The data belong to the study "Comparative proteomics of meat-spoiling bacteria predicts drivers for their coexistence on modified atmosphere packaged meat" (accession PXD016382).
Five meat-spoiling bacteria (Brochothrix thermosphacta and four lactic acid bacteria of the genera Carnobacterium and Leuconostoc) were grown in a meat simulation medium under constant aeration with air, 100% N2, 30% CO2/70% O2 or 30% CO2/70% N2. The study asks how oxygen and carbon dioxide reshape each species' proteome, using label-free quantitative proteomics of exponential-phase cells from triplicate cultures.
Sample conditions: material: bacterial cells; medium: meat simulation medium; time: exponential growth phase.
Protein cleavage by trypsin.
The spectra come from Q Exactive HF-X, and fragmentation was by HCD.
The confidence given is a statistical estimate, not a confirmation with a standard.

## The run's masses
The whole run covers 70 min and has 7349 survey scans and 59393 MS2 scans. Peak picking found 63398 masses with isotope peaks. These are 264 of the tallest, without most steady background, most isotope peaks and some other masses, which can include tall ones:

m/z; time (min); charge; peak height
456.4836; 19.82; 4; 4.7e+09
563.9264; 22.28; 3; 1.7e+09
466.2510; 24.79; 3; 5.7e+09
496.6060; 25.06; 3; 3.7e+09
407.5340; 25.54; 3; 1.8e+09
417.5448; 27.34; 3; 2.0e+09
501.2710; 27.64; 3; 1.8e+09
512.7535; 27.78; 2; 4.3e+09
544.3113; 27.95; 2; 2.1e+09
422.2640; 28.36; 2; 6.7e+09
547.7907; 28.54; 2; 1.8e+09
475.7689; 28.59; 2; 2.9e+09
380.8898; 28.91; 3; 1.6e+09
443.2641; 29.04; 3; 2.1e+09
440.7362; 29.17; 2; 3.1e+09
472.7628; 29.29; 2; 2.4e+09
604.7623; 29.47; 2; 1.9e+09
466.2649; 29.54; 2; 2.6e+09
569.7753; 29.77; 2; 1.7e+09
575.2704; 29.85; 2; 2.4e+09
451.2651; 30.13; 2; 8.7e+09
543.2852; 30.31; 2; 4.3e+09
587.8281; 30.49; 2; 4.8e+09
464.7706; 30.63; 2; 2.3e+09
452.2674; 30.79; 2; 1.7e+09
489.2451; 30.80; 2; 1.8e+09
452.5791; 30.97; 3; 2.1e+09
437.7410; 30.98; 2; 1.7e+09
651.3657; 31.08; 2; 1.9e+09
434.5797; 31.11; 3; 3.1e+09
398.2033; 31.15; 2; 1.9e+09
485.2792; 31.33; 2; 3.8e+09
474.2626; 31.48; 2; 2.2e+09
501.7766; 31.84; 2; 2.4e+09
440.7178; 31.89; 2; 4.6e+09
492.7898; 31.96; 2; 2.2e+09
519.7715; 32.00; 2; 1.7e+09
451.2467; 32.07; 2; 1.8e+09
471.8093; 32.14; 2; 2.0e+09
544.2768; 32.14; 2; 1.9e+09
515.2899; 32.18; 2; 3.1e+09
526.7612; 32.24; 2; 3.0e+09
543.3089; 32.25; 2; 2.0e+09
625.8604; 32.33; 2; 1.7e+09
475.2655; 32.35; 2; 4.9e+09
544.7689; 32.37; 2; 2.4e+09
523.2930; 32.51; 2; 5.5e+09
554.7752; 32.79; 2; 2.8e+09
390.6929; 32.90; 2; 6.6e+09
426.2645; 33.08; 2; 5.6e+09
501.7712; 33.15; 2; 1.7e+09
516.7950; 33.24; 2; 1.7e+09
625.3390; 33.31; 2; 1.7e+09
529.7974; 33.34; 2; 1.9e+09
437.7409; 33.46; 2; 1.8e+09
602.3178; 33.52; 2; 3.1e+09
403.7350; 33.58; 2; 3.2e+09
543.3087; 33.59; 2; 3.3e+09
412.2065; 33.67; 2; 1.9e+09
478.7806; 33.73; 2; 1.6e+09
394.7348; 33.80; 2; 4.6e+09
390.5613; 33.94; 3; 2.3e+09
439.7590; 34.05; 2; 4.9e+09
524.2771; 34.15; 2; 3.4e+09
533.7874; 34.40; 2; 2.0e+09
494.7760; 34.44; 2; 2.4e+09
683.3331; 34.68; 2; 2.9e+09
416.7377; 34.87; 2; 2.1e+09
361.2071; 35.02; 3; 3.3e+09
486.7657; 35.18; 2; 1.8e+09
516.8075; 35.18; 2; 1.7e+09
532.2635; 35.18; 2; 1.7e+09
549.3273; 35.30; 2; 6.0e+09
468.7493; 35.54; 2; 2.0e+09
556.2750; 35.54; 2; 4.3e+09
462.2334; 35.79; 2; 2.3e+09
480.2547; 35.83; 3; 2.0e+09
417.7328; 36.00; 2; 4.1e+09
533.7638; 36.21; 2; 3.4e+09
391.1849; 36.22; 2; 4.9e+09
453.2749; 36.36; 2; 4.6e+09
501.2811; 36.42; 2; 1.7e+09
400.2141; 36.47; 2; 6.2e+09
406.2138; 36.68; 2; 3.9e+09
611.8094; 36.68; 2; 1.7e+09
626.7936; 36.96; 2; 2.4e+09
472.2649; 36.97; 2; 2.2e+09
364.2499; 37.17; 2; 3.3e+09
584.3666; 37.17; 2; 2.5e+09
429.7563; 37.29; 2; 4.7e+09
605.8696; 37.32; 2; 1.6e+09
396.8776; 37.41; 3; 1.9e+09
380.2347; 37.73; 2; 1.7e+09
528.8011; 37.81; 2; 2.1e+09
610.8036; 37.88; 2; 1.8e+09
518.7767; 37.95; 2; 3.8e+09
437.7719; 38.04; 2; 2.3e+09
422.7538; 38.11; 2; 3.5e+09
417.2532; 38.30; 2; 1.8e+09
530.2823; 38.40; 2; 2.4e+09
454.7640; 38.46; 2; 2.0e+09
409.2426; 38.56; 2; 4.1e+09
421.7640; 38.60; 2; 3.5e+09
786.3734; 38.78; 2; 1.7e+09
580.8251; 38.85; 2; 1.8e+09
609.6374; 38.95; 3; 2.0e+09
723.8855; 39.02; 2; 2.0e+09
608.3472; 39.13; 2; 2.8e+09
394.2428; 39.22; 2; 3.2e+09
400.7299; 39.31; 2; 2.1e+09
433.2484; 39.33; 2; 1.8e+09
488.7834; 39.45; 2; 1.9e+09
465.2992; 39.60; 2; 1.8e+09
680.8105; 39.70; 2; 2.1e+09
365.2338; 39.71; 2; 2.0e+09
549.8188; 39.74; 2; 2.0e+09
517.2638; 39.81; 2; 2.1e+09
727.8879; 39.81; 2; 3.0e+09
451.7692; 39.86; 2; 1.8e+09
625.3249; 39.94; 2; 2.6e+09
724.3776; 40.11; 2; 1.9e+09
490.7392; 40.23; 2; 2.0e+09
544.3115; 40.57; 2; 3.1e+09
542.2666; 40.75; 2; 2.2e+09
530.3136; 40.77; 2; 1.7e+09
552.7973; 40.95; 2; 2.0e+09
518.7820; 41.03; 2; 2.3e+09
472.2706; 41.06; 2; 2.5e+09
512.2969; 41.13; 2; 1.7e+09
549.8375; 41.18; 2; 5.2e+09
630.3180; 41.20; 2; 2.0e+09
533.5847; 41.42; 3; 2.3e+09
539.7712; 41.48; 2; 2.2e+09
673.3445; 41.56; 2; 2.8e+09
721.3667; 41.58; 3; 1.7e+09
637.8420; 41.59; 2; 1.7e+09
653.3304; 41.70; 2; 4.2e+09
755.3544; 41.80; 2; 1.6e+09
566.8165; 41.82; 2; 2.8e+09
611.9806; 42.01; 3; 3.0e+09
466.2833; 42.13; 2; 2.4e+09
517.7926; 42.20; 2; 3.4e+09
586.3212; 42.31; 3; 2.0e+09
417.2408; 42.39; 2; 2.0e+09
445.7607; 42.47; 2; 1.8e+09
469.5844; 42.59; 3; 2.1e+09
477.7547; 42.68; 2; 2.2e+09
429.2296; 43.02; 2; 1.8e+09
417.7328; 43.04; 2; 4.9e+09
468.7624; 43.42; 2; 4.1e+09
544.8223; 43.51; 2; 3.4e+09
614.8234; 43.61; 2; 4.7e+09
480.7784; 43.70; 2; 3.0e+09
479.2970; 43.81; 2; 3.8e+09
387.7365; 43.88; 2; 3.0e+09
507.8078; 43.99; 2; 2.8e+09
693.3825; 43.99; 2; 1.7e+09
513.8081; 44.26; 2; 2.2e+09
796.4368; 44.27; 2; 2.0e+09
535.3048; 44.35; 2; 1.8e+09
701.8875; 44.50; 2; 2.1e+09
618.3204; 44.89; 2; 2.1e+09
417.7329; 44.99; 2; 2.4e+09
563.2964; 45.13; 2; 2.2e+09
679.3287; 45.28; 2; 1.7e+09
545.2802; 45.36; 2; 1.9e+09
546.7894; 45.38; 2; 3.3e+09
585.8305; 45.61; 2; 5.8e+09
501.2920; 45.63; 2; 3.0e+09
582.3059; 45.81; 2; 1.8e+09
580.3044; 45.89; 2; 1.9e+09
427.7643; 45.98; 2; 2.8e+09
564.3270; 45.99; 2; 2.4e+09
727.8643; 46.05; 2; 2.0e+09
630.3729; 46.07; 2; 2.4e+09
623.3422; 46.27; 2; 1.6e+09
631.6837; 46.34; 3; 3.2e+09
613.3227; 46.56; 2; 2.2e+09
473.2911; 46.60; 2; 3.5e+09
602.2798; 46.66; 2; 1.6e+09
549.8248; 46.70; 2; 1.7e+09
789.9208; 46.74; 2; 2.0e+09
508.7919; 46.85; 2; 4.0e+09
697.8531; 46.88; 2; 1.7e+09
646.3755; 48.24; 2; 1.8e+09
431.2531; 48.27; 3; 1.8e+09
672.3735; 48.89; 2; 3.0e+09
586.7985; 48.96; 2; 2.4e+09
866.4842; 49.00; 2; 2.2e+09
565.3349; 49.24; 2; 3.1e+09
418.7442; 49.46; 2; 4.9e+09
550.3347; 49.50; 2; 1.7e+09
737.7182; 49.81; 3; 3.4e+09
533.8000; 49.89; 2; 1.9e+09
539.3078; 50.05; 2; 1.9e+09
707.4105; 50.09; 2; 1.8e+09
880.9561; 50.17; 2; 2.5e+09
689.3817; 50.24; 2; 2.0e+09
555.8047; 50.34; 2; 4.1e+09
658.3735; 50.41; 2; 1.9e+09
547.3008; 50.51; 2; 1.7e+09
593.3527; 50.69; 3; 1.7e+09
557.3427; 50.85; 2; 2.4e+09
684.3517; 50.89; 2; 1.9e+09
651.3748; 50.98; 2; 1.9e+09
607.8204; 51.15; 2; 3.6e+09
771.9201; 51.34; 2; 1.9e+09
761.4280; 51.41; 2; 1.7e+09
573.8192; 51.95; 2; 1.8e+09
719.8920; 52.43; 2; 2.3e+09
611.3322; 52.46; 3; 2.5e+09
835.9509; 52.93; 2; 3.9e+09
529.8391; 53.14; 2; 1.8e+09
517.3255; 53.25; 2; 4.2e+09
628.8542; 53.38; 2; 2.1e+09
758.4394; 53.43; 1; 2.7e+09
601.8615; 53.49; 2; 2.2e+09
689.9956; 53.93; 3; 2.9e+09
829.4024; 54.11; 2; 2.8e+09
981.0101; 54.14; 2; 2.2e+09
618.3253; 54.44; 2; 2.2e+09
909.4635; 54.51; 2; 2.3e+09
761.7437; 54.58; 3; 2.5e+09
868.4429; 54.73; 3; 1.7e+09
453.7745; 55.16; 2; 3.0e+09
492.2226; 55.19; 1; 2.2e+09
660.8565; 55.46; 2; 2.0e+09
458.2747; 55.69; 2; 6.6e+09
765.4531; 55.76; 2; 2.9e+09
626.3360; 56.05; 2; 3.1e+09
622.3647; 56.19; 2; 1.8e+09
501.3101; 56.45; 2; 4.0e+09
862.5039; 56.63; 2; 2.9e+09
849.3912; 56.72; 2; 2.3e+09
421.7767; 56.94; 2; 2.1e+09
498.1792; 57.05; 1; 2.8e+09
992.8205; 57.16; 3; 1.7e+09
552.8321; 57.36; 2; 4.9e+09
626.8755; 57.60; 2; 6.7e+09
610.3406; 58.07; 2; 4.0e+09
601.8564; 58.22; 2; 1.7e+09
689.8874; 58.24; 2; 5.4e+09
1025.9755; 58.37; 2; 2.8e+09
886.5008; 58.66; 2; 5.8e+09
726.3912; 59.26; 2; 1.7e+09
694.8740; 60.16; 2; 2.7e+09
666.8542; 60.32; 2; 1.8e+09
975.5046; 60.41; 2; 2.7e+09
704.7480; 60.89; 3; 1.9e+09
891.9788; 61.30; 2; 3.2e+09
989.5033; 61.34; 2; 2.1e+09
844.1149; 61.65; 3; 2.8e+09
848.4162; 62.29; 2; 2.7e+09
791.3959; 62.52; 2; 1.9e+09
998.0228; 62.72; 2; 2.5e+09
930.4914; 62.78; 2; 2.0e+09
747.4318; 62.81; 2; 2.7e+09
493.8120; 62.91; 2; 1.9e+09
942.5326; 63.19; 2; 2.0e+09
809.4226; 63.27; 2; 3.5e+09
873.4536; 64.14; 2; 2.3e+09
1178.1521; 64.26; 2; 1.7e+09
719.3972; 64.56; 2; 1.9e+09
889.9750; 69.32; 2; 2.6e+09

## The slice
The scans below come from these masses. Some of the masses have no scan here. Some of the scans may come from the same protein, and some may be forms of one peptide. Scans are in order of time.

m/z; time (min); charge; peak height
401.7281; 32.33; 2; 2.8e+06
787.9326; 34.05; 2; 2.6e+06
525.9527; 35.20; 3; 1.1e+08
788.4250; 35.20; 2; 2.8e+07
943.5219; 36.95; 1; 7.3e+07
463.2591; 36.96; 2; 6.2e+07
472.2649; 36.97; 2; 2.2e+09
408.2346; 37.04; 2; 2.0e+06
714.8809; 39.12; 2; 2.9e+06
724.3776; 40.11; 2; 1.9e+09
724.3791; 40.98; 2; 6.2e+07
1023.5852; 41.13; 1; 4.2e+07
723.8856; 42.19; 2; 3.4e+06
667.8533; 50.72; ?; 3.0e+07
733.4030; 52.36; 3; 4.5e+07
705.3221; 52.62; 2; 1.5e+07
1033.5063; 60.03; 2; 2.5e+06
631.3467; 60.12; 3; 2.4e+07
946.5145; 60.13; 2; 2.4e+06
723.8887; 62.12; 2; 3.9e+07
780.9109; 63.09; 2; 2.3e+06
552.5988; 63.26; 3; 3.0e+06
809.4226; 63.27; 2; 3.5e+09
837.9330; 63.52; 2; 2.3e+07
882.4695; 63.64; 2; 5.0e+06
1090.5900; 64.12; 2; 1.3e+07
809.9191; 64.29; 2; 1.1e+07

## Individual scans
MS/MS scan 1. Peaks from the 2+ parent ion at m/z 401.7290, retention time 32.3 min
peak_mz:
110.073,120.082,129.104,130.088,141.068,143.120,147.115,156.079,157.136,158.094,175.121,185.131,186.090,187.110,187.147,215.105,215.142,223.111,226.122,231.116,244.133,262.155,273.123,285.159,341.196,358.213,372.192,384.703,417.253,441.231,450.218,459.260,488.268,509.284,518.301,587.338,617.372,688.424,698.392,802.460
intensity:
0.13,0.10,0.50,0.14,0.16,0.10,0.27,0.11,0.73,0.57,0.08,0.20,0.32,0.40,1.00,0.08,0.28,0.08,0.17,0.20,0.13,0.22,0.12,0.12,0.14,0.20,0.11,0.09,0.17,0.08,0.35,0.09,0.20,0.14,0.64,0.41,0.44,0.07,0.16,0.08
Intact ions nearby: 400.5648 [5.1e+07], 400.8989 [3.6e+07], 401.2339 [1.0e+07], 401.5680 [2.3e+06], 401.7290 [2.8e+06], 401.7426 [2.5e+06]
Call: NAVTGNVK [0.98]
Protein: Aldehyde-alcohol dehydrogenase (adhE, A0A9Q3SXY5)
Peak annotations: 147.115 -> y1 +K, 417.253 -> y4 +GNV, 518.301 -> y5 +T, 617.372 -> y6 +V, 186.090 -> b2 +NA, 285.159 -> b3 +V, 129.104 -> y1-H2O, 130.088 -> y1-NH3, 158.094 -> a2, 273.123 -> int. TGN, 372.192 -> int. VTGN

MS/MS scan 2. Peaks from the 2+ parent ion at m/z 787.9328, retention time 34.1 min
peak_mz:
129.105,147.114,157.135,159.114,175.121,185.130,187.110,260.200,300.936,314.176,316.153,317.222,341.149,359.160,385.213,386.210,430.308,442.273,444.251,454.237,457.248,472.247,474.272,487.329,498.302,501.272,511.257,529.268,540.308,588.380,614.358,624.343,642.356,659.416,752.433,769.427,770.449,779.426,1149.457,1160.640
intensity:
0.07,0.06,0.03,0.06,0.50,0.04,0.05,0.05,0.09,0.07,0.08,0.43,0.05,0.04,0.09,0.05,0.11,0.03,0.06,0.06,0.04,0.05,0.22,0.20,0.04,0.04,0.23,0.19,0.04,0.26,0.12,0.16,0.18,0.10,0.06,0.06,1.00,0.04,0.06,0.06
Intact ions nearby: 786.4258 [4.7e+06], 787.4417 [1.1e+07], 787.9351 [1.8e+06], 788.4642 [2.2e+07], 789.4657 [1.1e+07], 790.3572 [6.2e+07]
Call: SVEVDQTLTGNGVKK [0.90]
Protein: Aldehyde-alcohol dehydrogenase (adhE, A0A9Q3SXY5)
Peak annotations: 147.114 -> y1 +K, 1160.640 -> y11, 187.110 -> b2 +SV, 316.153 -> b3 +E, 159.114 -> a2

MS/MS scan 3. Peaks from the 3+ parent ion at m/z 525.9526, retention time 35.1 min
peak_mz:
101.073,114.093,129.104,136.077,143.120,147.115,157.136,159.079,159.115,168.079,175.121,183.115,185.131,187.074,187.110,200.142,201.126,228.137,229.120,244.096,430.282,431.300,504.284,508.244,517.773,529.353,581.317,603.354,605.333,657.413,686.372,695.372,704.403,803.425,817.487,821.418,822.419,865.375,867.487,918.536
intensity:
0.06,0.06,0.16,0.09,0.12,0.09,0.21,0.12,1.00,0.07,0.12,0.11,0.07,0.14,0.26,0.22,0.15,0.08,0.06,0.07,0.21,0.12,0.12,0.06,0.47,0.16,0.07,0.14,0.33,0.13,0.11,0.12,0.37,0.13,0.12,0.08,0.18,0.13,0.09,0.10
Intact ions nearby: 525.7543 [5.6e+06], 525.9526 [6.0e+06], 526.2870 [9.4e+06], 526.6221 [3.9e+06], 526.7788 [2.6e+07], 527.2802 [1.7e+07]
Call: SVEVDQTLTGN(deam)GVKK [0.95]
Protein: Aldehyde-alcohol dehydrogenase (adhE, A0A9Q3SXY5)
Peak annotations: 147.115 -> y1 +K, 431.300 -> y4 +GVK, 603.354 -> y6 +GN(deam), 704.403 -> y7 +T, 817.487 -> y8 +L, 918.536 -> y9 +T, 581.317 -> y11^2 +DQ, 695.372 -> y13^2 +EV, 187.110 -> b2 +SV, 129.104 -> y1-H2O, 686.372 -> y13-H2O^2, 159.115 -> a2, 101.073 -> immonium Q

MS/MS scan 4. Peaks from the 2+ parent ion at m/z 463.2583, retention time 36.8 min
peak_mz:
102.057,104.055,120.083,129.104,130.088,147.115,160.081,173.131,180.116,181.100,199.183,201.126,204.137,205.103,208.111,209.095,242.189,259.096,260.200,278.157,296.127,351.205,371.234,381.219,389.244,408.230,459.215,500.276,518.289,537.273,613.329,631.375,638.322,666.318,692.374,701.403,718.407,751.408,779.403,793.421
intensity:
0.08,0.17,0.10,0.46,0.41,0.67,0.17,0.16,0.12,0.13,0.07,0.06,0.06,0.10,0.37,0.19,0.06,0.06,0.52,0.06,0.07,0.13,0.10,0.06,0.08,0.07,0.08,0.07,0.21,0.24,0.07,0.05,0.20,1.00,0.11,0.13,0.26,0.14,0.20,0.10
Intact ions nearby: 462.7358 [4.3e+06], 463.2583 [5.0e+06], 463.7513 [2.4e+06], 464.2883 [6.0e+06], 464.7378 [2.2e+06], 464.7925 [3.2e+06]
Call: QPS(-h2o)LEEIK [0.35]; alternatively anything else [0.65]
Protein: Aldehyde-alcohol dehydrogenase (adhE, A0A9Q3SXY5), if the peptide is right
Peak annotations: 147.115 -> y1 +K, 260.200 -> y2 +I, 389.244 -> y3 +E, 518.289 -> y4 +E, 631.375 -> y5 +L, 408.230 -> b4, 537.273 -> b5 +E, 666.318 -> b6 +E, 779.403 -> b7 +I, 129.104 -> y1-H2O, 130.088 -> y1-NH3, 242.189 -> y2-H2O, 371.234 -> y3-H2O, 500.276 -> y4-H2O, 208.111 -> b2-H2O, 209.095 -> b2-NH3, 638.322 -> a6, 751.408 -> a7, 259.096 -> int. EE, 102.057 -> immonium E

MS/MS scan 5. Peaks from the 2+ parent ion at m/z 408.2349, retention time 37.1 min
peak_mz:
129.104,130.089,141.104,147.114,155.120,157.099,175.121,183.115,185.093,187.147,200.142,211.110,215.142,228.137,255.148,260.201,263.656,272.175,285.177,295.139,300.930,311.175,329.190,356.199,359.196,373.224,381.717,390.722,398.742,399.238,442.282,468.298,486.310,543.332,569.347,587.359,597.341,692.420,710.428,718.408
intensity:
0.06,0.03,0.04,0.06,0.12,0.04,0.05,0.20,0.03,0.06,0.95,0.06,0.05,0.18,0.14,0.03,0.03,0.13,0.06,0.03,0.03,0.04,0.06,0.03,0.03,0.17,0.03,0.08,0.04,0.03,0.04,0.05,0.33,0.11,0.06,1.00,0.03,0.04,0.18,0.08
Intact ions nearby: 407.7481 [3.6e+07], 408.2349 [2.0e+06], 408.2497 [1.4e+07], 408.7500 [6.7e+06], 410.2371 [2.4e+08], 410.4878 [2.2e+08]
Call: PSLEEIK [0.50]; alternatively anything else [0.50]
Protein: Aldehyde-alcohol dehydrogenase (adhE, A0A9Q3SXY5), if the peptide is right
Peak annotations: 147.114 -> y1 +K, 260.201 -> y2 +I, 718.408 -> y6, 185.093 -> b2 +PS, 129.104 -> y1-H2O, 130.089 -> y1-NH3, 157.099 -> a2

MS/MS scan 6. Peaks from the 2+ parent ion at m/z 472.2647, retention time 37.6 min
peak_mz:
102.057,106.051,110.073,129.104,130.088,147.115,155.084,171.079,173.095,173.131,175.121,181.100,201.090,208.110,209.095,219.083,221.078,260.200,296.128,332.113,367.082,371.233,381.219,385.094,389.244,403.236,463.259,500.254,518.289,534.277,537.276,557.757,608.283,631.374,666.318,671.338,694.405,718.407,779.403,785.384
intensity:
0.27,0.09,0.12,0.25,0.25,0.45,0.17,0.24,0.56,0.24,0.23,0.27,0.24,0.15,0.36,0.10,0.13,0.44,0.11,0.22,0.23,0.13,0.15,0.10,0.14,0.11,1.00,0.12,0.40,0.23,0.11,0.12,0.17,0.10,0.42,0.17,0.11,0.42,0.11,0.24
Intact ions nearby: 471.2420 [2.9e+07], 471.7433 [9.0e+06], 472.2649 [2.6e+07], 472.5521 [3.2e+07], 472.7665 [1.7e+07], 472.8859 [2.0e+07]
Call: QPSLEEIK [0.99]
Protein: Aldehyde-alcohol dehydrogenase (adhE, A0A9Q3SXY5)
Peak annotations: 147.115 -> y1 +K, 260.200 -> y2 +I, 389.244 -> y3 +E, 518.289 -> y4 +E, 631.374 -> y5 +L, 718.407 -> y6 +S, 129.104 -> y1-H2O, 130.088 -> y1-NH3, 371.233 -> y3-H2O, 208.110 -> b2-H2O, 209.095 -> b2-NH3, 296.128 -> b3-NH3, 537.276 -> b5-H2O, 666.318 -> b6-H2O, 779.403 -> b7-H2O, 463.259 -> prec-H2O^2, 102.057 -> immonium E
Looks chimeric with: AETDDVNHMLDR [z=3] - 175.121 -> y1, 201.090 -> b2, 403.236 -> y3, 534.277 -> y4, 671.338 -> y5, 785.384 -> y6

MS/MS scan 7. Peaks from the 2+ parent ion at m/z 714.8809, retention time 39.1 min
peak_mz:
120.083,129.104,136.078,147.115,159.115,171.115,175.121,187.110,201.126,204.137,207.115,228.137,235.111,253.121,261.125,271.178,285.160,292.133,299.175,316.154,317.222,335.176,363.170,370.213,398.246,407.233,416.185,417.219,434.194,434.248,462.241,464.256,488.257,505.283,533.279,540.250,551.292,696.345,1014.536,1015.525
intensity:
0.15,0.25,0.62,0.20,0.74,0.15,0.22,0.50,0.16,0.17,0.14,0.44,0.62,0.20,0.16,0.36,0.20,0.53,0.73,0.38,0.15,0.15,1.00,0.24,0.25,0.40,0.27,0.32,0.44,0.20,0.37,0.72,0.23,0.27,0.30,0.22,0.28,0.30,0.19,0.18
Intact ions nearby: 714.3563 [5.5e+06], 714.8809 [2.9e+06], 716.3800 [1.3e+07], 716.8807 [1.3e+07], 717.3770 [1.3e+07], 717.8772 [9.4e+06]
Call: no reliable match

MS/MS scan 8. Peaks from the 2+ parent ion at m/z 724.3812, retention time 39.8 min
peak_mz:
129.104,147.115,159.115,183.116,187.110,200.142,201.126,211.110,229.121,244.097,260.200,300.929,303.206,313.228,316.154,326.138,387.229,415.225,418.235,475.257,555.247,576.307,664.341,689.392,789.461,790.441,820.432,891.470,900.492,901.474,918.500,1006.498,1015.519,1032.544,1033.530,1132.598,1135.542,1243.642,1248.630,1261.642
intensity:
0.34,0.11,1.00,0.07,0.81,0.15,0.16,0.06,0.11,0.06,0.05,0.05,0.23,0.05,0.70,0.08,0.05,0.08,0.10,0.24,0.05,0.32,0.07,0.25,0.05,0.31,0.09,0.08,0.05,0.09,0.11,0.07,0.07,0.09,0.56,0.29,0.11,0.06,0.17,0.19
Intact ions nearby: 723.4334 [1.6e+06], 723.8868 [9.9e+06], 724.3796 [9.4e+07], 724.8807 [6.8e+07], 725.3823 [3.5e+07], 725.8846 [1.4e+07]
Against scan 3, this peptide measures about 128.09 Da lighter. Shared peaks include that scan's b2 and y1. Moved by the same mass: scan 3's y4 to 303.206 (y3 here), y6 to 475.257 (y5 here), y7 to 576.307 (y6 here), y8 to 689.392 (y7 here), y9 to 790.441 (y8 here).
Call: SVEVDQTLTGN(deam)GVK [0.99]
Protein: Aldehyde-alcohol dehydrogenase (adhE, A0A9Q3SXY5)
Peak annotations: 147.115 -> y1 +K, 303.206 -> y3 +GV, 418.235 -> y4 +N(deam), 475.257 -> y5 +G, 576.307 -> y6 +T, 689.392 -> y7 +L, 790.441 -> y8 +T, 918.500 -> y9 +Q, 1033.530 -> y10 +D, 1132.598 -> y11 +V, 1261.642 -> y12 +E, 187.110 -> b2 +SV, 316.154 -> b3 +E, 415.225 -> b4 +V, 129.104 -> y1-H2O, 900.492 -> y9-H2O, 901.474 -> y9-NH3, 1015.519 -> y10-H2O, 1243.642 -> y12-H2O, 159.115 -> a2, 387.229 -> a4, 201.126 -> int. VE-CO, 211.110 -> int. VE-H2O, 229.121 -> int. VE, 244.097 -> int. DQ

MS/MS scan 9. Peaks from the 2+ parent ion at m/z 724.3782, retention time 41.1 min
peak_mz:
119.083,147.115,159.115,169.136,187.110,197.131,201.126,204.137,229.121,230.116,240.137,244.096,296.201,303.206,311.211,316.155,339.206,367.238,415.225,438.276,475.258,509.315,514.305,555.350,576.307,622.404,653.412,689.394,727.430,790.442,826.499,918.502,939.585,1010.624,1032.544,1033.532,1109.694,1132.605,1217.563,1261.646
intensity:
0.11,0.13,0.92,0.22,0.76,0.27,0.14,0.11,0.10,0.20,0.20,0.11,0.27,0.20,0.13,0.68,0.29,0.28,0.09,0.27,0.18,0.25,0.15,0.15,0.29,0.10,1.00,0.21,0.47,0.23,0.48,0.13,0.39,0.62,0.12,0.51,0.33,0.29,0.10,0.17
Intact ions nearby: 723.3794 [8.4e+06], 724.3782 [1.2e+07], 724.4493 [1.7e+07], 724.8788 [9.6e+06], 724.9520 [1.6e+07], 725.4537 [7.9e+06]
The same precursor as scan 8. Shared peaks include scan 8's y5, y6, y7, y8, y9, y10, y11 and y12.
Call: SVEVDQTLTGN(deam)GVK [0.98]
Protein: Aldehyde-alcohol dehydrogenase (adhE, A0A9Q3SXY5)
Peak annotations: 147.115 -> y1 +K, 303.206 -> y3 +GV, 475.258 -> y5 +GN(deam), 576.307 -> y6 +T, 689.394 -> y7 +L, 790.442 -> y8 +T, 918.502 -> y9 +Q, 1033.532 -> y10 +D, 1132.605 -> y11 +V, 1261.646 -> y12 +E, 187.110 -> b2 +SV, 316.155 -> b3 +E, 415.225 -> b4 +V, 159.115 -> a2, 201.126 -> int. VE-CO, 229.121 -> int. VE, 230.116 -> int. QT, 244.096 -> int. DQ

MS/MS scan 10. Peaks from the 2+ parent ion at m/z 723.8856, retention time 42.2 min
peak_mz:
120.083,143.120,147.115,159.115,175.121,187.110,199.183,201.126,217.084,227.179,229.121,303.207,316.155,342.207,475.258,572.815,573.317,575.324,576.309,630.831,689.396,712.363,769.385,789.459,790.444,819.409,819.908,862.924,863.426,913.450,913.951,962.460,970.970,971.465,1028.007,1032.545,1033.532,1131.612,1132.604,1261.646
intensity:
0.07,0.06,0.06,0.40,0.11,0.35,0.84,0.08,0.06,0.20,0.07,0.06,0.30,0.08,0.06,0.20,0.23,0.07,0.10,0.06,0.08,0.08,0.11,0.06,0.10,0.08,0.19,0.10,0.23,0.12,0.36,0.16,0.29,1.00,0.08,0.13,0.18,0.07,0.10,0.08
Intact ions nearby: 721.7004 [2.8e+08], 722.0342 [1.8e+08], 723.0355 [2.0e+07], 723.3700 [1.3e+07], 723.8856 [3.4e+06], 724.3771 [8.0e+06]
Against scan 9, the neutral mass is about 0.99 Da lighter. Recurring here: scan 9's b2, b3, y1 and y3. Shifted by that mass: scan 9's y6 to 575.324, y8 to 789.459, y10 to 1032.545, y11 to 1131.612.
Call: SVEVDQTLTGNGVK [0.99]
Protein: Aldehyde-alcohol dehydrogenase (adhE, A0A9Q3SXY5)
Peak annotations: 147.115 -> y1 +K, 303.207 -> y3 +GV, 575.324 -> y6 +TGN, 789.459 -> y8 +TL, 1032.545 -> y10 +DQ, 1131.612 -> y11 +V, 630.831 -> y12^2 +E, 187.110 -> b2 +SV, 316.155 -> b3 +E, 159.115 -> a2

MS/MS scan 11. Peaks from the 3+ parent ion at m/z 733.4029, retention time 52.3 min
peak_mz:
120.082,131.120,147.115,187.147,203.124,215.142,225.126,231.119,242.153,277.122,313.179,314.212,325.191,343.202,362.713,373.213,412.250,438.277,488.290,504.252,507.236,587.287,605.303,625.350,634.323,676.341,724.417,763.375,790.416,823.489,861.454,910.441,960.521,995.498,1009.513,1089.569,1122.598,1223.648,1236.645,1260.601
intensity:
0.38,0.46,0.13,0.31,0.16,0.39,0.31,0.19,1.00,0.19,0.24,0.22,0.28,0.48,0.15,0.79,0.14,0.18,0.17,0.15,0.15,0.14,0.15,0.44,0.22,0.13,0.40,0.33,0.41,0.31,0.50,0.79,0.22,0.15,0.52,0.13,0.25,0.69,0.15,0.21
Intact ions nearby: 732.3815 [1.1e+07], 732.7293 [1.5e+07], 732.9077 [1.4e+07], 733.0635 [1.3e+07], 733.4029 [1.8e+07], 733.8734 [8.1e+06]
Call: DDFESLRPAASAIVVHEIAR with an M+2 precursor [0.85]; alternatively anything else [0.15]
Protein: Carbamoyl phosphate synthase small chain (carA, A0A9Q3XTY0)
Peak annotations: 488.290 -> y4, 625.350 -> y5 +H, 313.179 -> y5^2, 724.417 -> y6 +V, 362.713 -> y6^2, 823.489 -> y7 +V, 412.250 -> y7^2, 1260.601 -> b12, 343.202 -> int. ASAI, 120.082 -> immonium F

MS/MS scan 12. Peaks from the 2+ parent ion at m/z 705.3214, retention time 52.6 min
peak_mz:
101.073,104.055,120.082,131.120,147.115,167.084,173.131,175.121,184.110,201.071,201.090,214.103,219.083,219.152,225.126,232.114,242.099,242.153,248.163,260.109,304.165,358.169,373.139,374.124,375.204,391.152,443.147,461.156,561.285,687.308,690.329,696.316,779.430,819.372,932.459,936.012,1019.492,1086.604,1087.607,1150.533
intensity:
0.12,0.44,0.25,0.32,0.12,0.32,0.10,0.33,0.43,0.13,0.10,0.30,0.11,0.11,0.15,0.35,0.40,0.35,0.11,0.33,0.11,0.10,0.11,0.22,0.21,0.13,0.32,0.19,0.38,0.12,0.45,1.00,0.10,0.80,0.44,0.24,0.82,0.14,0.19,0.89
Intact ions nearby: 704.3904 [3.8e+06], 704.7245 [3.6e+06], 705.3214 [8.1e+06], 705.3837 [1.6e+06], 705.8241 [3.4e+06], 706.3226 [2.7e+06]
Call: QMMSLEEWAER [0.99]
Protein: Carbamoyl phosphate synthase small chain (carA, A0A9Q3XTY0)
Peak annotations: 175.121 -> y1 +R, 304.165 -> y2 +E, 375.204 -> y3 +A, 561.285 -> y4 +W, 690.329 -> y5 +E, 819.372 -> y6 +E, 932.459 -> y7 +L, 1019.492 -> y8 +S, 1150.533 -> y9 +M, 260.109 -> b2 +QM, 391.152 -> b3 +M, 242.099 -> b2-H2O, 373.139 -> b3-H2O, 374.124 -> b3-NH3, 461.156 -> b4-NH3, 101.073 -> a1, 232.114 -> a2, 696.316 -> prec-H2O^2, 201.071 -> int. MS-H2O, 201.090 -> int. AE, 219.083 -> int. MS, 104.055 -> immonium M

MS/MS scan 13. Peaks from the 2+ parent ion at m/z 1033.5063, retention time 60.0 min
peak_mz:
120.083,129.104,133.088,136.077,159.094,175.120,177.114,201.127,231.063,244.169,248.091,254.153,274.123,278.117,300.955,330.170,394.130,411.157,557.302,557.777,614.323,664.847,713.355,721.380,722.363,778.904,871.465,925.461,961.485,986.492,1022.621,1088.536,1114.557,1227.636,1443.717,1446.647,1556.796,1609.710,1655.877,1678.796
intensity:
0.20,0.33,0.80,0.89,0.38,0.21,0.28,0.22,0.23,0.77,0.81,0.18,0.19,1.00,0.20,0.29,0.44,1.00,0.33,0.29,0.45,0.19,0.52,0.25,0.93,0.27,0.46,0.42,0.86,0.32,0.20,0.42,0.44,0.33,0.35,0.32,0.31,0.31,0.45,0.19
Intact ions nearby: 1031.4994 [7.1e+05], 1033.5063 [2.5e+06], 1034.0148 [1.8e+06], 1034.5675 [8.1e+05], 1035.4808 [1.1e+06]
Call: KADLESNIDQLTDLVYND [0.90]
Protein: Aldehyde-alcohol dehydrogenase (adhE, A0A9Q3SXY5)
Peak annotations: 248.091 -> y2 +ND, 411.157 -> y3 +Y, 557.302 -> b5, 871.465 -> b8 +SNI, 986.492 -> b9 +D, 1114.557 -> b10 +Q, 557.777 -> b10^2, 1227.636 -> b11 +L, 614.323 -> b11^2, 664.847 -> b12^2 +T, 1443.717 -> b13 +D, 722.363 -> b13^2, 1556.796 -> b14 +L, 778.904 -> b14^2, 1655.877 -> b15 +V, 231.063 -> y2-NH3, 394.130 -> y3-NH3, 713.355 -> b13-H2O^2, 278.117 -> int. YN, 330.170 -> int. LES, 136.077 -> immonium Y

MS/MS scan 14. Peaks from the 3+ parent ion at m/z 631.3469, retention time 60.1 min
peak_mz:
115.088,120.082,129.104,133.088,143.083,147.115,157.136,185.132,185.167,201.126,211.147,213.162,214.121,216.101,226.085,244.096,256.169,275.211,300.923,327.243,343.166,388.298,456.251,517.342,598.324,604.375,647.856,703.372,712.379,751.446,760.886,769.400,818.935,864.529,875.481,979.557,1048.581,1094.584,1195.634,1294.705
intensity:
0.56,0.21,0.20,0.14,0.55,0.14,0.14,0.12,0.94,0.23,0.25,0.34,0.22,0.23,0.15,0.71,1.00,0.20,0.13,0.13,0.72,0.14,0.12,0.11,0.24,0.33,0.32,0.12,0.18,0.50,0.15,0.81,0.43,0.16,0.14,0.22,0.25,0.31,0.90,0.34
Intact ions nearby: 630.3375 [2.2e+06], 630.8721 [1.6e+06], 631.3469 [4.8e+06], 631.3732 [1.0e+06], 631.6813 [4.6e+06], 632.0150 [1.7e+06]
Call: AALVNEVTDDIFSEIKK [0.99]
Protein: Carbamoyl phosphate synthase small chain (carA, A0A9Q3XTY0)
Peak annotations: 147.115 -> y1 +K, 275.211 -> y2 +K, 388.298 -> y3 +I, 517.342 -> y4 +E, 604.375 -> y5 +S, 751.446 -> y6 +F, 864.529 -> y7 +I, 979.557 -> y8 +D, 1094.584 -> y9 +D, 1195.634 -> y10 +T, 1294.705 -> y11 +V, 647.856 -> y11^2, 712.379 -> y12^2 +E, 769.400 -> y13^2 +N, 818.935 -> y14^2 +V, 875.481 -> y15^2 +L, 143.083 -> b2 +AA, 256.169 -> b3 +L, 598.324 -> b6 +VNE, 129.104 -> y1-H2O, 703.372 -> y12-H2O^2, 760.886 -> y13-NH3^2, 115.088 -> a2, 157.136 -> int. AL-CO, 185.132 -> int. AL, 185.167 -> int. LV-CO, 201.126 -> int. VT, 213.162 -> int. LV, 214.121 -> int. VN, 216.101 -> int. NE-CO, 226.085 -> int. NE-H2O, 244.096 -> int. NE, 343.166 -> int. VNE, 456.251 -> int. LVNE, 120.082 -> immonium F

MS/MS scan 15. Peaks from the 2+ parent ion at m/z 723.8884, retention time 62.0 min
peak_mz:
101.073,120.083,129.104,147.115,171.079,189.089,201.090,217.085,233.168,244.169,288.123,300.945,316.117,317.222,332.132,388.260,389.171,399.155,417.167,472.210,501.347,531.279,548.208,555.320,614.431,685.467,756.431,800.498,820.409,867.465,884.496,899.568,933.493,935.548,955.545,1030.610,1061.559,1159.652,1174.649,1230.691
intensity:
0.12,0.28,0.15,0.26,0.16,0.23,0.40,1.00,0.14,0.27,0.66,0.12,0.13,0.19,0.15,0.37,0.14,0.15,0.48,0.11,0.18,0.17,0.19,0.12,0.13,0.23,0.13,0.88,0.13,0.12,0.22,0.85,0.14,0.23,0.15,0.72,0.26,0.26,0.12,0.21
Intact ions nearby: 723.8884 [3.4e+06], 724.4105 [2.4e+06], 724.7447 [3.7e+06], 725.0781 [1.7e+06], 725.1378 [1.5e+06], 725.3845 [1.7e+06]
Call: TDAEMVDALIAAVK [0.99]
Protein: Aldehyde-alcohol dehydrogenase (adhE, A0A9Q3SXY5)
Peak annotations: 147.115 -> y1 +K, 317.222 -> y3 +AV, 388.260 -> y4 +A, 501.347 -> y5 +I, 614.431 -> y6 +L, 685.467 -> y7 +A, 800.498 -> y8 +D, 899.568 -> y9 +V, 1030.610 -> y10 +M, 1159.652 -> y11 +E, 1230.691 -> y12 +A, 217.085 -> b2 +TD, 288.123 -> b3 +A, 417.167 -> b4 +E, 548.208 -> b5 +M, 129.104 -> y1-H2O, 399.155 -> b4-H2O, 189.089 -> a2, 389.171 -> a4, 201.090 -> int. AE, 316.117 -> int. DAE, 332.132 -> int. AEM

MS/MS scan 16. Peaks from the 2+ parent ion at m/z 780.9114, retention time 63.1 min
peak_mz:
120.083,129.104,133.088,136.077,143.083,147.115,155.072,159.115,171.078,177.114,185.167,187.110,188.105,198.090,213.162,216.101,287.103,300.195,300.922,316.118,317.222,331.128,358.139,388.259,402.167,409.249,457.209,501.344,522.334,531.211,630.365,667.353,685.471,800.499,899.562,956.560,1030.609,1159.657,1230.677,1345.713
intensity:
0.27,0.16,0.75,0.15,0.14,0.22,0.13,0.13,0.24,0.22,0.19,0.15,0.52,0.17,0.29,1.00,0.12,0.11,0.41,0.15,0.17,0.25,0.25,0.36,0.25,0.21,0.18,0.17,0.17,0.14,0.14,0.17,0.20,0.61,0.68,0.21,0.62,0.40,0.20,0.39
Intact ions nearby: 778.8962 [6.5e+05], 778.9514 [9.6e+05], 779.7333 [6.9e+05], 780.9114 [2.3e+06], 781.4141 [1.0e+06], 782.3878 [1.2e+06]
Compared with scan 15, this peptide measures about 114.05 Da heavier. Shared peaks include that scan's y4, y5, y7, y8, y9, y10, y11 and y12. Shifted by that mass: scan 15's b2 to 331.128 (b3 here), b3 to 402.167 (b4 here), b4 to 531.211 (b5 here).
Call: NTDAEMVDALIAAVK [0.99]
Protein: Aldehyde-alcohol dehydrogenase (adhE, A0A9Q3SXY5)
Peak annotations: 147.115 -> y1 +K, 317.222 -> y3 +AV, 388.259 -> y4 +A, 501.344 -> y5 +I, 685.471 -> y7 +AL, 800.499 -> y8 +D, 899.562 -> y9 +V, 1030.609 -> y10 +M, 1159.657 -> y11 +E, 1230.677 -> y12 +A, 1345.713 -> y13 +D, 216.101 -> b2 +NT, 331.128 -> b3 +D, 402.167 -> b4 +A, 531.211 -> b5 +E, 129.104 -> y1-H2O, 300.195 -> y3-NH3, 198.090 -> b2-H2O, 188.105 -> a2, 143.083 -> int. AA, 316.118 -> int. DAE

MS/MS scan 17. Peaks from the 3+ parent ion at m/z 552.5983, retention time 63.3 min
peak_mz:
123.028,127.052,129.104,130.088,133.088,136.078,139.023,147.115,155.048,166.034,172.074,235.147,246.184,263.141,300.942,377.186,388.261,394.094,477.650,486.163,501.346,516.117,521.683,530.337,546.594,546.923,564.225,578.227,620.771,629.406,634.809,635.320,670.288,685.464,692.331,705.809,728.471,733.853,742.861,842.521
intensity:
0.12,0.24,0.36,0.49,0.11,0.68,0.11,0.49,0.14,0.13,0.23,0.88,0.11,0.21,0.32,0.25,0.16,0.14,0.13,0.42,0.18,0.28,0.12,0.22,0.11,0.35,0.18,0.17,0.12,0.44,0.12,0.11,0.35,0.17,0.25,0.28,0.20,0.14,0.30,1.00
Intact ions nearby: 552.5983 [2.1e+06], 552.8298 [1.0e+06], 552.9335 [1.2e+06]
Against scan 16, the neutral mass is about 94.96 Da heavier. Shared peaks include scan 16's y1, y4, y5 and y7.
Call: GNTDAEMVDALIAAVK with a calcium ion in place of two protons (+37.947 Da); the site is not settled [0.90]
Protein: Aldehyde-alcohol dehydrogenase (adhE, A0A9Q3SXY5)
Peak annotations: 147.115 -> y1 +K, 246.184 -> y2 +V, 388.261 -> y4 +AA, 501.346 -> y5 +I, 685.464 -> y7 +AL, 692.331 -> y13^2, 742.861 -> y14^2 +T, 172.074 -> b2 +GN, 129.104 -> y1-H2O, 130.088 -> y1-NH3, 733.853 -> y14-H2O^2, 155.048 -> b2-NH3, 546.594 -> prec-H2O^3, 546.923 -> prec-NH3^3

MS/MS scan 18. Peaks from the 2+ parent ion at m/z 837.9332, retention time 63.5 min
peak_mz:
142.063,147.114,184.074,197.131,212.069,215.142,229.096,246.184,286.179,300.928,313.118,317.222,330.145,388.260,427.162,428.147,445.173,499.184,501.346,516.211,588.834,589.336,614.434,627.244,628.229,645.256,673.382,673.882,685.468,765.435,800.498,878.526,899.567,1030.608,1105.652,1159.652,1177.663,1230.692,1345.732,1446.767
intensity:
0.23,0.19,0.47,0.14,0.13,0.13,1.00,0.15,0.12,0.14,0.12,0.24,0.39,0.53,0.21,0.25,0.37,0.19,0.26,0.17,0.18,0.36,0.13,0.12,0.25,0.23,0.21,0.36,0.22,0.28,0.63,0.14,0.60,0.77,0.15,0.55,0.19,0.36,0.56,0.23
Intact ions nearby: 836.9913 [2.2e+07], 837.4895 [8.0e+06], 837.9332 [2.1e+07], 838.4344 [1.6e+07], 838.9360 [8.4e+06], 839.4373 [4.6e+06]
Call: (cam)-GNTDAEMVDALIAAVK [0.30]; alternatively anything else [0.70]
Protein: Aldehyde-alcohol dehydrogenase (adhE, A0A9Q3SXY5), if the peptide is right
Peak annotations: 147.114 -> y1 +K, 246.184 -> y2 +V, 317.222 -> y3 +A, 388.260 -> y4 +A, 501.346 -> y5 +I, 614.434 -> y6 +L, 685.468 -> y7 +A, 800.498 -> y8 +D, 899.567 -> y9 +V, 1030.608 -> y10 +M, 1159.652 -> y11 +E, 1230.692 -> y12 +A, 1446.767 -> y14 +TD, 229.096 -> b2 +(cam)-GN, 330.145 -> b3 +T, 445.173 -> b4 +D, 516.211 -> b5 +A, 645.256 -> b6 +E, 212.069 -> b2-NH3, 313.118 -> b3-NH3, 427.162 -> b4-H2O, 428.147 -> b4-NH3, 499.184 -> b5-NH3, 627.244 -> b6-H2O, 628.229 -> b6-NH3

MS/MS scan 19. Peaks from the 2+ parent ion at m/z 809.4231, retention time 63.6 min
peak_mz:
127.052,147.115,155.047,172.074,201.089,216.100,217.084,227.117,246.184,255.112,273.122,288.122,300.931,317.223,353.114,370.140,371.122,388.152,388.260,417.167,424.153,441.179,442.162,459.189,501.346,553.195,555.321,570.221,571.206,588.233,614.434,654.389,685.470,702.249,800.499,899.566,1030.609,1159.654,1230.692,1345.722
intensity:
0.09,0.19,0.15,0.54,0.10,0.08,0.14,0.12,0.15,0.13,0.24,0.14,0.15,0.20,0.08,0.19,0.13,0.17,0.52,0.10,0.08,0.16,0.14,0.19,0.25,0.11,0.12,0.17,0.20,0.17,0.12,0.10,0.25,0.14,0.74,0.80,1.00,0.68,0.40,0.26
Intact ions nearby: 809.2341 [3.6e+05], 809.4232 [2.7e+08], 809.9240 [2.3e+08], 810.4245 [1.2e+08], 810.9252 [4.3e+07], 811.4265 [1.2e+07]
Relative to scan 17, the neutral mass is about 37.94 Da lighter. Recurring here: scan 17's b2, y1, y2, y4, y5 and y7.
Call: GNTDAEMVDALIAAVK [0.99]
Protein: Aldehyde-alcohol dehydrogenase (adhE, A0A9Q3SXY5)
Peak annotations: 147.115 -> y1 +K, 246.184 -> y2 +V, 317.223 -> y3 +A, 388.260 -> y4 +A, 501.346 -> y5 +I, 614.434 -> y6 +L, 685.470 -> y7 +A, 800.499 -> y8 +D, 899.566 -> y9 +V, 1030.609 -> y10 +M, 1159.654 -> y11 +E, 1230.692 -> y12 +A, 1345.722 -> y13 +D, 172.074 -> b2 +GN, 273.122 -> b3 +T, 388.152 -> b4 +D, 459.189 -> b5 +A, 588.233 -> b6 +E, 155.047 -> b2-NH3, 255.112 -> b3-H2O, 370.140 -> b4-H2O, 371.122 -> b4-NH3, 441.179 -> b5-H2O, 442.162 -> b5-NH3, 570.221 -> b6-H2O, 571.206 -> b6-NH3, 702.249 -> b7-NH3, 201.089 -> int. AE, 216.100 -> int. NT, 217.084 -> int. TD, 288.122 -> int. TDA, 417.167 -> int. TDAE

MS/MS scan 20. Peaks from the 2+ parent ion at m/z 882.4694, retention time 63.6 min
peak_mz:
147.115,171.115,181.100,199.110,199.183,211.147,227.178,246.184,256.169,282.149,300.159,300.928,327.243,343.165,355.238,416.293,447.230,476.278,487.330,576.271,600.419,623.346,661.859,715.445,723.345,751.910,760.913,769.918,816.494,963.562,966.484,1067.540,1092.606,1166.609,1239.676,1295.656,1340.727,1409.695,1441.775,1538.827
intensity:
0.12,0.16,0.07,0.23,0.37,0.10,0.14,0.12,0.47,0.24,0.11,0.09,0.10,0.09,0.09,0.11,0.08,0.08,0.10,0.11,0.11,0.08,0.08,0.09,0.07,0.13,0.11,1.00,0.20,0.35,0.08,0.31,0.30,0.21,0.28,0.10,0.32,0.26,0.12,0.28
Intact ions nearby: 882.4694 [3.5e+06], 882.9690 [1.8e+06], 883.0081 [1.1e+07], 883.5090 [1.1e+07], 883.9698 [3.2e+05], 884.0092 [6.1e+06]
Relative to scan 14, this peptide measures about 128.09 Da lighter. Recurring here: scan 14's b3 and y1. Moved by the same mass: that scan's y5 to 476.278 (y4 here), y6 to 623.346 (y5 here), y9 to 966.484 (y8 here), y10 to 1067.540 (y9 here), y11 to 1166.609 (y10 here).
Call: AALVNEVTDDIFSEIK [0.99]
Protein: Carbamoyl phosphate synthase small chain (carA, A0A9Q3XTY0)
Peak annotations: 147.115 -> y1 +K, 476.278 -> y4 +SEI, 623.346 -> y5 +F, 966.484 -> y8 +DDI, 1067.540 -> y9 +T, 1166.609 -> y10 +V, 1295.656 -> y11 +E, 1409.695 -> y12 +N, 256.169 -> b3 +AAL, 355.238 -> b4 +V, 327.243 -> a4, 343.165 -> int. VNE
Looks chimeric with: IIPTTFEFTDIAGIVK [z=2] - 227.178 -> b2, 246.184 -> y2, 416.293 -> y4, 487.330 -> y5, 600.419 -> y6, 715.445 -> y7, 816.494 -> y8, 963.562 -> y9, 1092.606 -> y10, 1239.676 -> y11, 1340.727 -> y12, 1441.775 -> y13, 1538.827 -> y14

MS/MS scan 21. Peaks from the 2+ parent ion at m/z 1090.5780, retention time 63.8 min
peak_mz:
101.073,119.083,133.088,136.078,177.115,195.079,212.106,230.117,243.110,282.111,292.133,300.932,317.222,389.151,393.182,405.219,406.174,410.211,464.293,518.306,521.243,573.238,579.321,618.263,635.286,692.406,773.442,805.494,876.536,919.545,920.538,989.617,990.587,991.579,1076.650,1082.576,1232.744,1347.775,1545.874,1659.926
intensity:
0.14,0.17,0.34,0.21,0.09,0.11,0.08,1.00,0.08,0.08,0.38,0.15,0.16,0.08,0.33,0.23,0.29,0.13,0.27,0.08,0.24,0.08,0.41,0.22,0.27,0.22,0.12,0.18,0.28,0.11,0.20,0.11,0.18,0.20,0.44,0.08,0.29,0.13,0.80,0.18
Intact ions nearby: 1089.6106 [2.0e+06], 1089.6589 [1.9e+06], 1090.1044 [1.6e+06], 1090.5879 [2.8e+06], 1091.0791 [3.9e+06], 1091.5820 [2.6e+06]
Call: TQYQNPTDGVSIALIDFGLK [0.99]
Protein: Carbamoyl phosphate synthase small chain (carA, A0A9Q3XTY0)
Peak annotations: 317.222 -> y3 +GLK, 464.293 -> y4 +F, 579.321 -> y5 +D, 692.406 -> y6 +I, 805.494 -> y7 +L, 876.536 -> y8 +A, 989.617 -> y9 +I, 1076.650 -> y10 +S, 1232.744 -> y12 +GV, 1347.775 -> y13 +D, 1545.874 -> y15 +PT, 773.442 -> y15^2, 1659.926 -> y16 +N, 230.117 -> b2 +TQ, 393.182 -> b3 +Y, 521.243 -> b4 +Q, 635.286 -> b5 +N, 212.106 -> b2-H2O, 618.263 -> b5-NH3, 243.110 -> int. QN, 292.133 -> int. QY, 101.073 -> immonium Q, 136.078 -> immonium Y

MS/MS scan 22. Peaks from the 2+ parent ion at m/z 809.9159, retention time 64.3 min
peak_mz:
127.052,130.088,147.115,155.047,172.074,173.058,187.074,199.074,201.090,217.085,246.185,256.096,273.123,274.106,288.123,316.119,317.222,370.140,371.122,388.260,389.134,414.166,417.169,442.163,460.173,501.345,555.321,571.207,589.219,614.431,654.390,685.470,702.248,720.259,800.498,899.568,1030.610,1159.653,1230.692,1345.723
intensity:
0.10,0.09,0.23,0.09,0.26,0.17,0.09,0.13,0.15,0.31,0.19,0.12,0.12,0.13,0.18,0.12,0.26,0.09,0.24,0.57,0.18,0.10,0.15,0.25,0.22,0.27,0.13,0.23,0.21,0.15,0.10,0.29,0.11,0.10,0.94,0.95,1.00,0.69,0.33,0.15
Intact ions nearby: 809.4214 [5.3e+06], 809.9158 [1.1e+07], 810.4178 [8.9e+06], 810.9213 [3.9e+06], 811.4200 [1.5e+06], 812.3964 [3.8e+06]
Compared with scan 19, the neutral mass is about 0.99 Da heavier. Shared peaks include that scan's y6, y7, y8, y9, y10, y11, y12 and y13. Shifted by that mass: scan 19's b2 to 173.058, b3 to 274.106, b4 to 389.134, b5 to 460.173, b6 to 589.219.
Call: GN(deam)TDAEMVDALIAAVK [0.90]
Protein: Aldehyde-alcohol dehydrogenase (adhE, A0A9Q3SXY5)
Peak annotations: 147.115 -> y1 +K, 246.185 -> y2 +V, 317.222 -> y3 +A, 388.260 -> y4 +A, 501.345 -> y5 +I, 614.431 -> y6 +L, 685.470 -> y7 +A, 800.498 -> y8 +D, 899.568 -> y9 +V, 1030.610 -> y10 +M, 1159.653 -> y11 +E, 1230.692 -> y12 +A, 1345.723 -> y13 +D, 173.058 -> b2 +GN(deam), 274.106 -> b3 +T, 389.134 -> b4 +D, 460.173 -> b5 +A, 589.219 -> b6 +E, 720.259 -> b7 +M, 130.088 -> y1-NH3, 155.047 -> b2-H2O, 256.096 -> b3-H2O, 371.122 -> b4-H2O, 442.163 -> b5-H2O, 571.207 -> b6-H2O, 702.248 -> b7-H2O, 187.074 -> int. DA, 199.074 -> int. N(deam)T-H2O, 201.090 -> int. AE, 217.085 -> int. N(deam)T, 288.123 -> int. TDA, 316.119 -> int. DAE, 417.169 -> int. TDAE

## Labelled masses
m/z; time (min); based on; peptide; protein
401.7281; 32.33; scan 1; NAVTGNVK; adhE
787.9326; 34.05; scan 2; SVEVDQTLTGNGVKK; adhE
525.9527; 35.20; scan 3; SVEVDQTLTGN(deam)GVKK; adhE
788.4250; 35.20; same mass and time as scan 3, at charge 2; SVEVDQTLTGN(deam)GVKK; adhE
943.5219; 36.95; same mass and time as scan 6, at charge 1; QPSLEEIK; adhE
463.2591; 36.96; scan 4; QPS(-h2o)LEEIK (only a guess); adhE, if the peptide is right
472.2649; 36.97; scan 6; QPSLEEIK; adhE
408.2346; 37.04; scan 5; PSLEEIK (uncertain); adhE, if the peptide is right
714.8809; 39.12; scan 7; unassigned; -
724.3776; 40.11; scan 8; SVEVDQTLTGN(deam)GVK; adhE
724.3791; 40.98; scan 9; SVEVDQTLTGN(deam)GVK; adhE
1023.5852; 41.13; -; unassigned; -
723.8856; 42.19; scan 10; SVEVDQTLTGNGVK; adhE
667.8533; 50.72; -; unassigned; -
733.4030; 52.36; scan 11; DDFESLRPAASAIVVHEIAR with an M+2 precursor; carA
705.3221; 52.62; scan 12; QMMSLEEWAER; carA
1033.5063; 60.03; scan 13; KADLESNIDQLTDLVYND; adhE
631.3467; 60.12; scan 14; AALVNEVTDDIFSEIKK; carA
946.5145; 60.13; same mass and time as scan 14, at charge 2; AALVNEVTDDIFSEIKK; carA
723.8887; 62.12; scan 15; TDAEMVDALIAAVK; adhE
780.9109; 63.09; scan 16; NTDAEMVDALIAAVK; adhE
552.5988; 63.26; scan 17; GNTDAEMVDALIAAVK, carrying a calcium ion in place of two protons (+37.947 Da) at an undetermined site; adhE
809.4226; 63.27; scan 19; GNTDAEMVDALIAAVK; adhE
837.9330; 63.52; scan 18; (cam)-GNTDAEMVDALIAAVK (only a guess); adhE, if the peptide is right
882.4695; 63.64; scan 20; AALVNEVTDDIFSEIK; carA
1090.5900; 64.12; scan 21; TQYQNPTDGVSIALIDFGLK; carA
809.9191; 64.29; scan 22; GN(deam)TDAEMVDALIAAVK; adhE

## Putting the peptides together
- Scans 1, 2, 3, 6, 8, 9, 10, 13, 15, 16, 17, 19 and 22: 8 peptides of Aldehyde-alcohol dehydrogenase (adhE, A0A9Q3SXY5). These scans cover residues 792-799, 826-841, 846-877 and 886-893 of its 900 residues. Scans 4, 5 and 18 may belong here too.
- Scans 11, 12, 14, 20 and 21: 5 peptides of Carbamoyl phosphate synthase small chain (carA, A0A9Q3XTY0). These scans cover residues 67-86, 93-103, 129-145 and 160-179 of its 362 residues.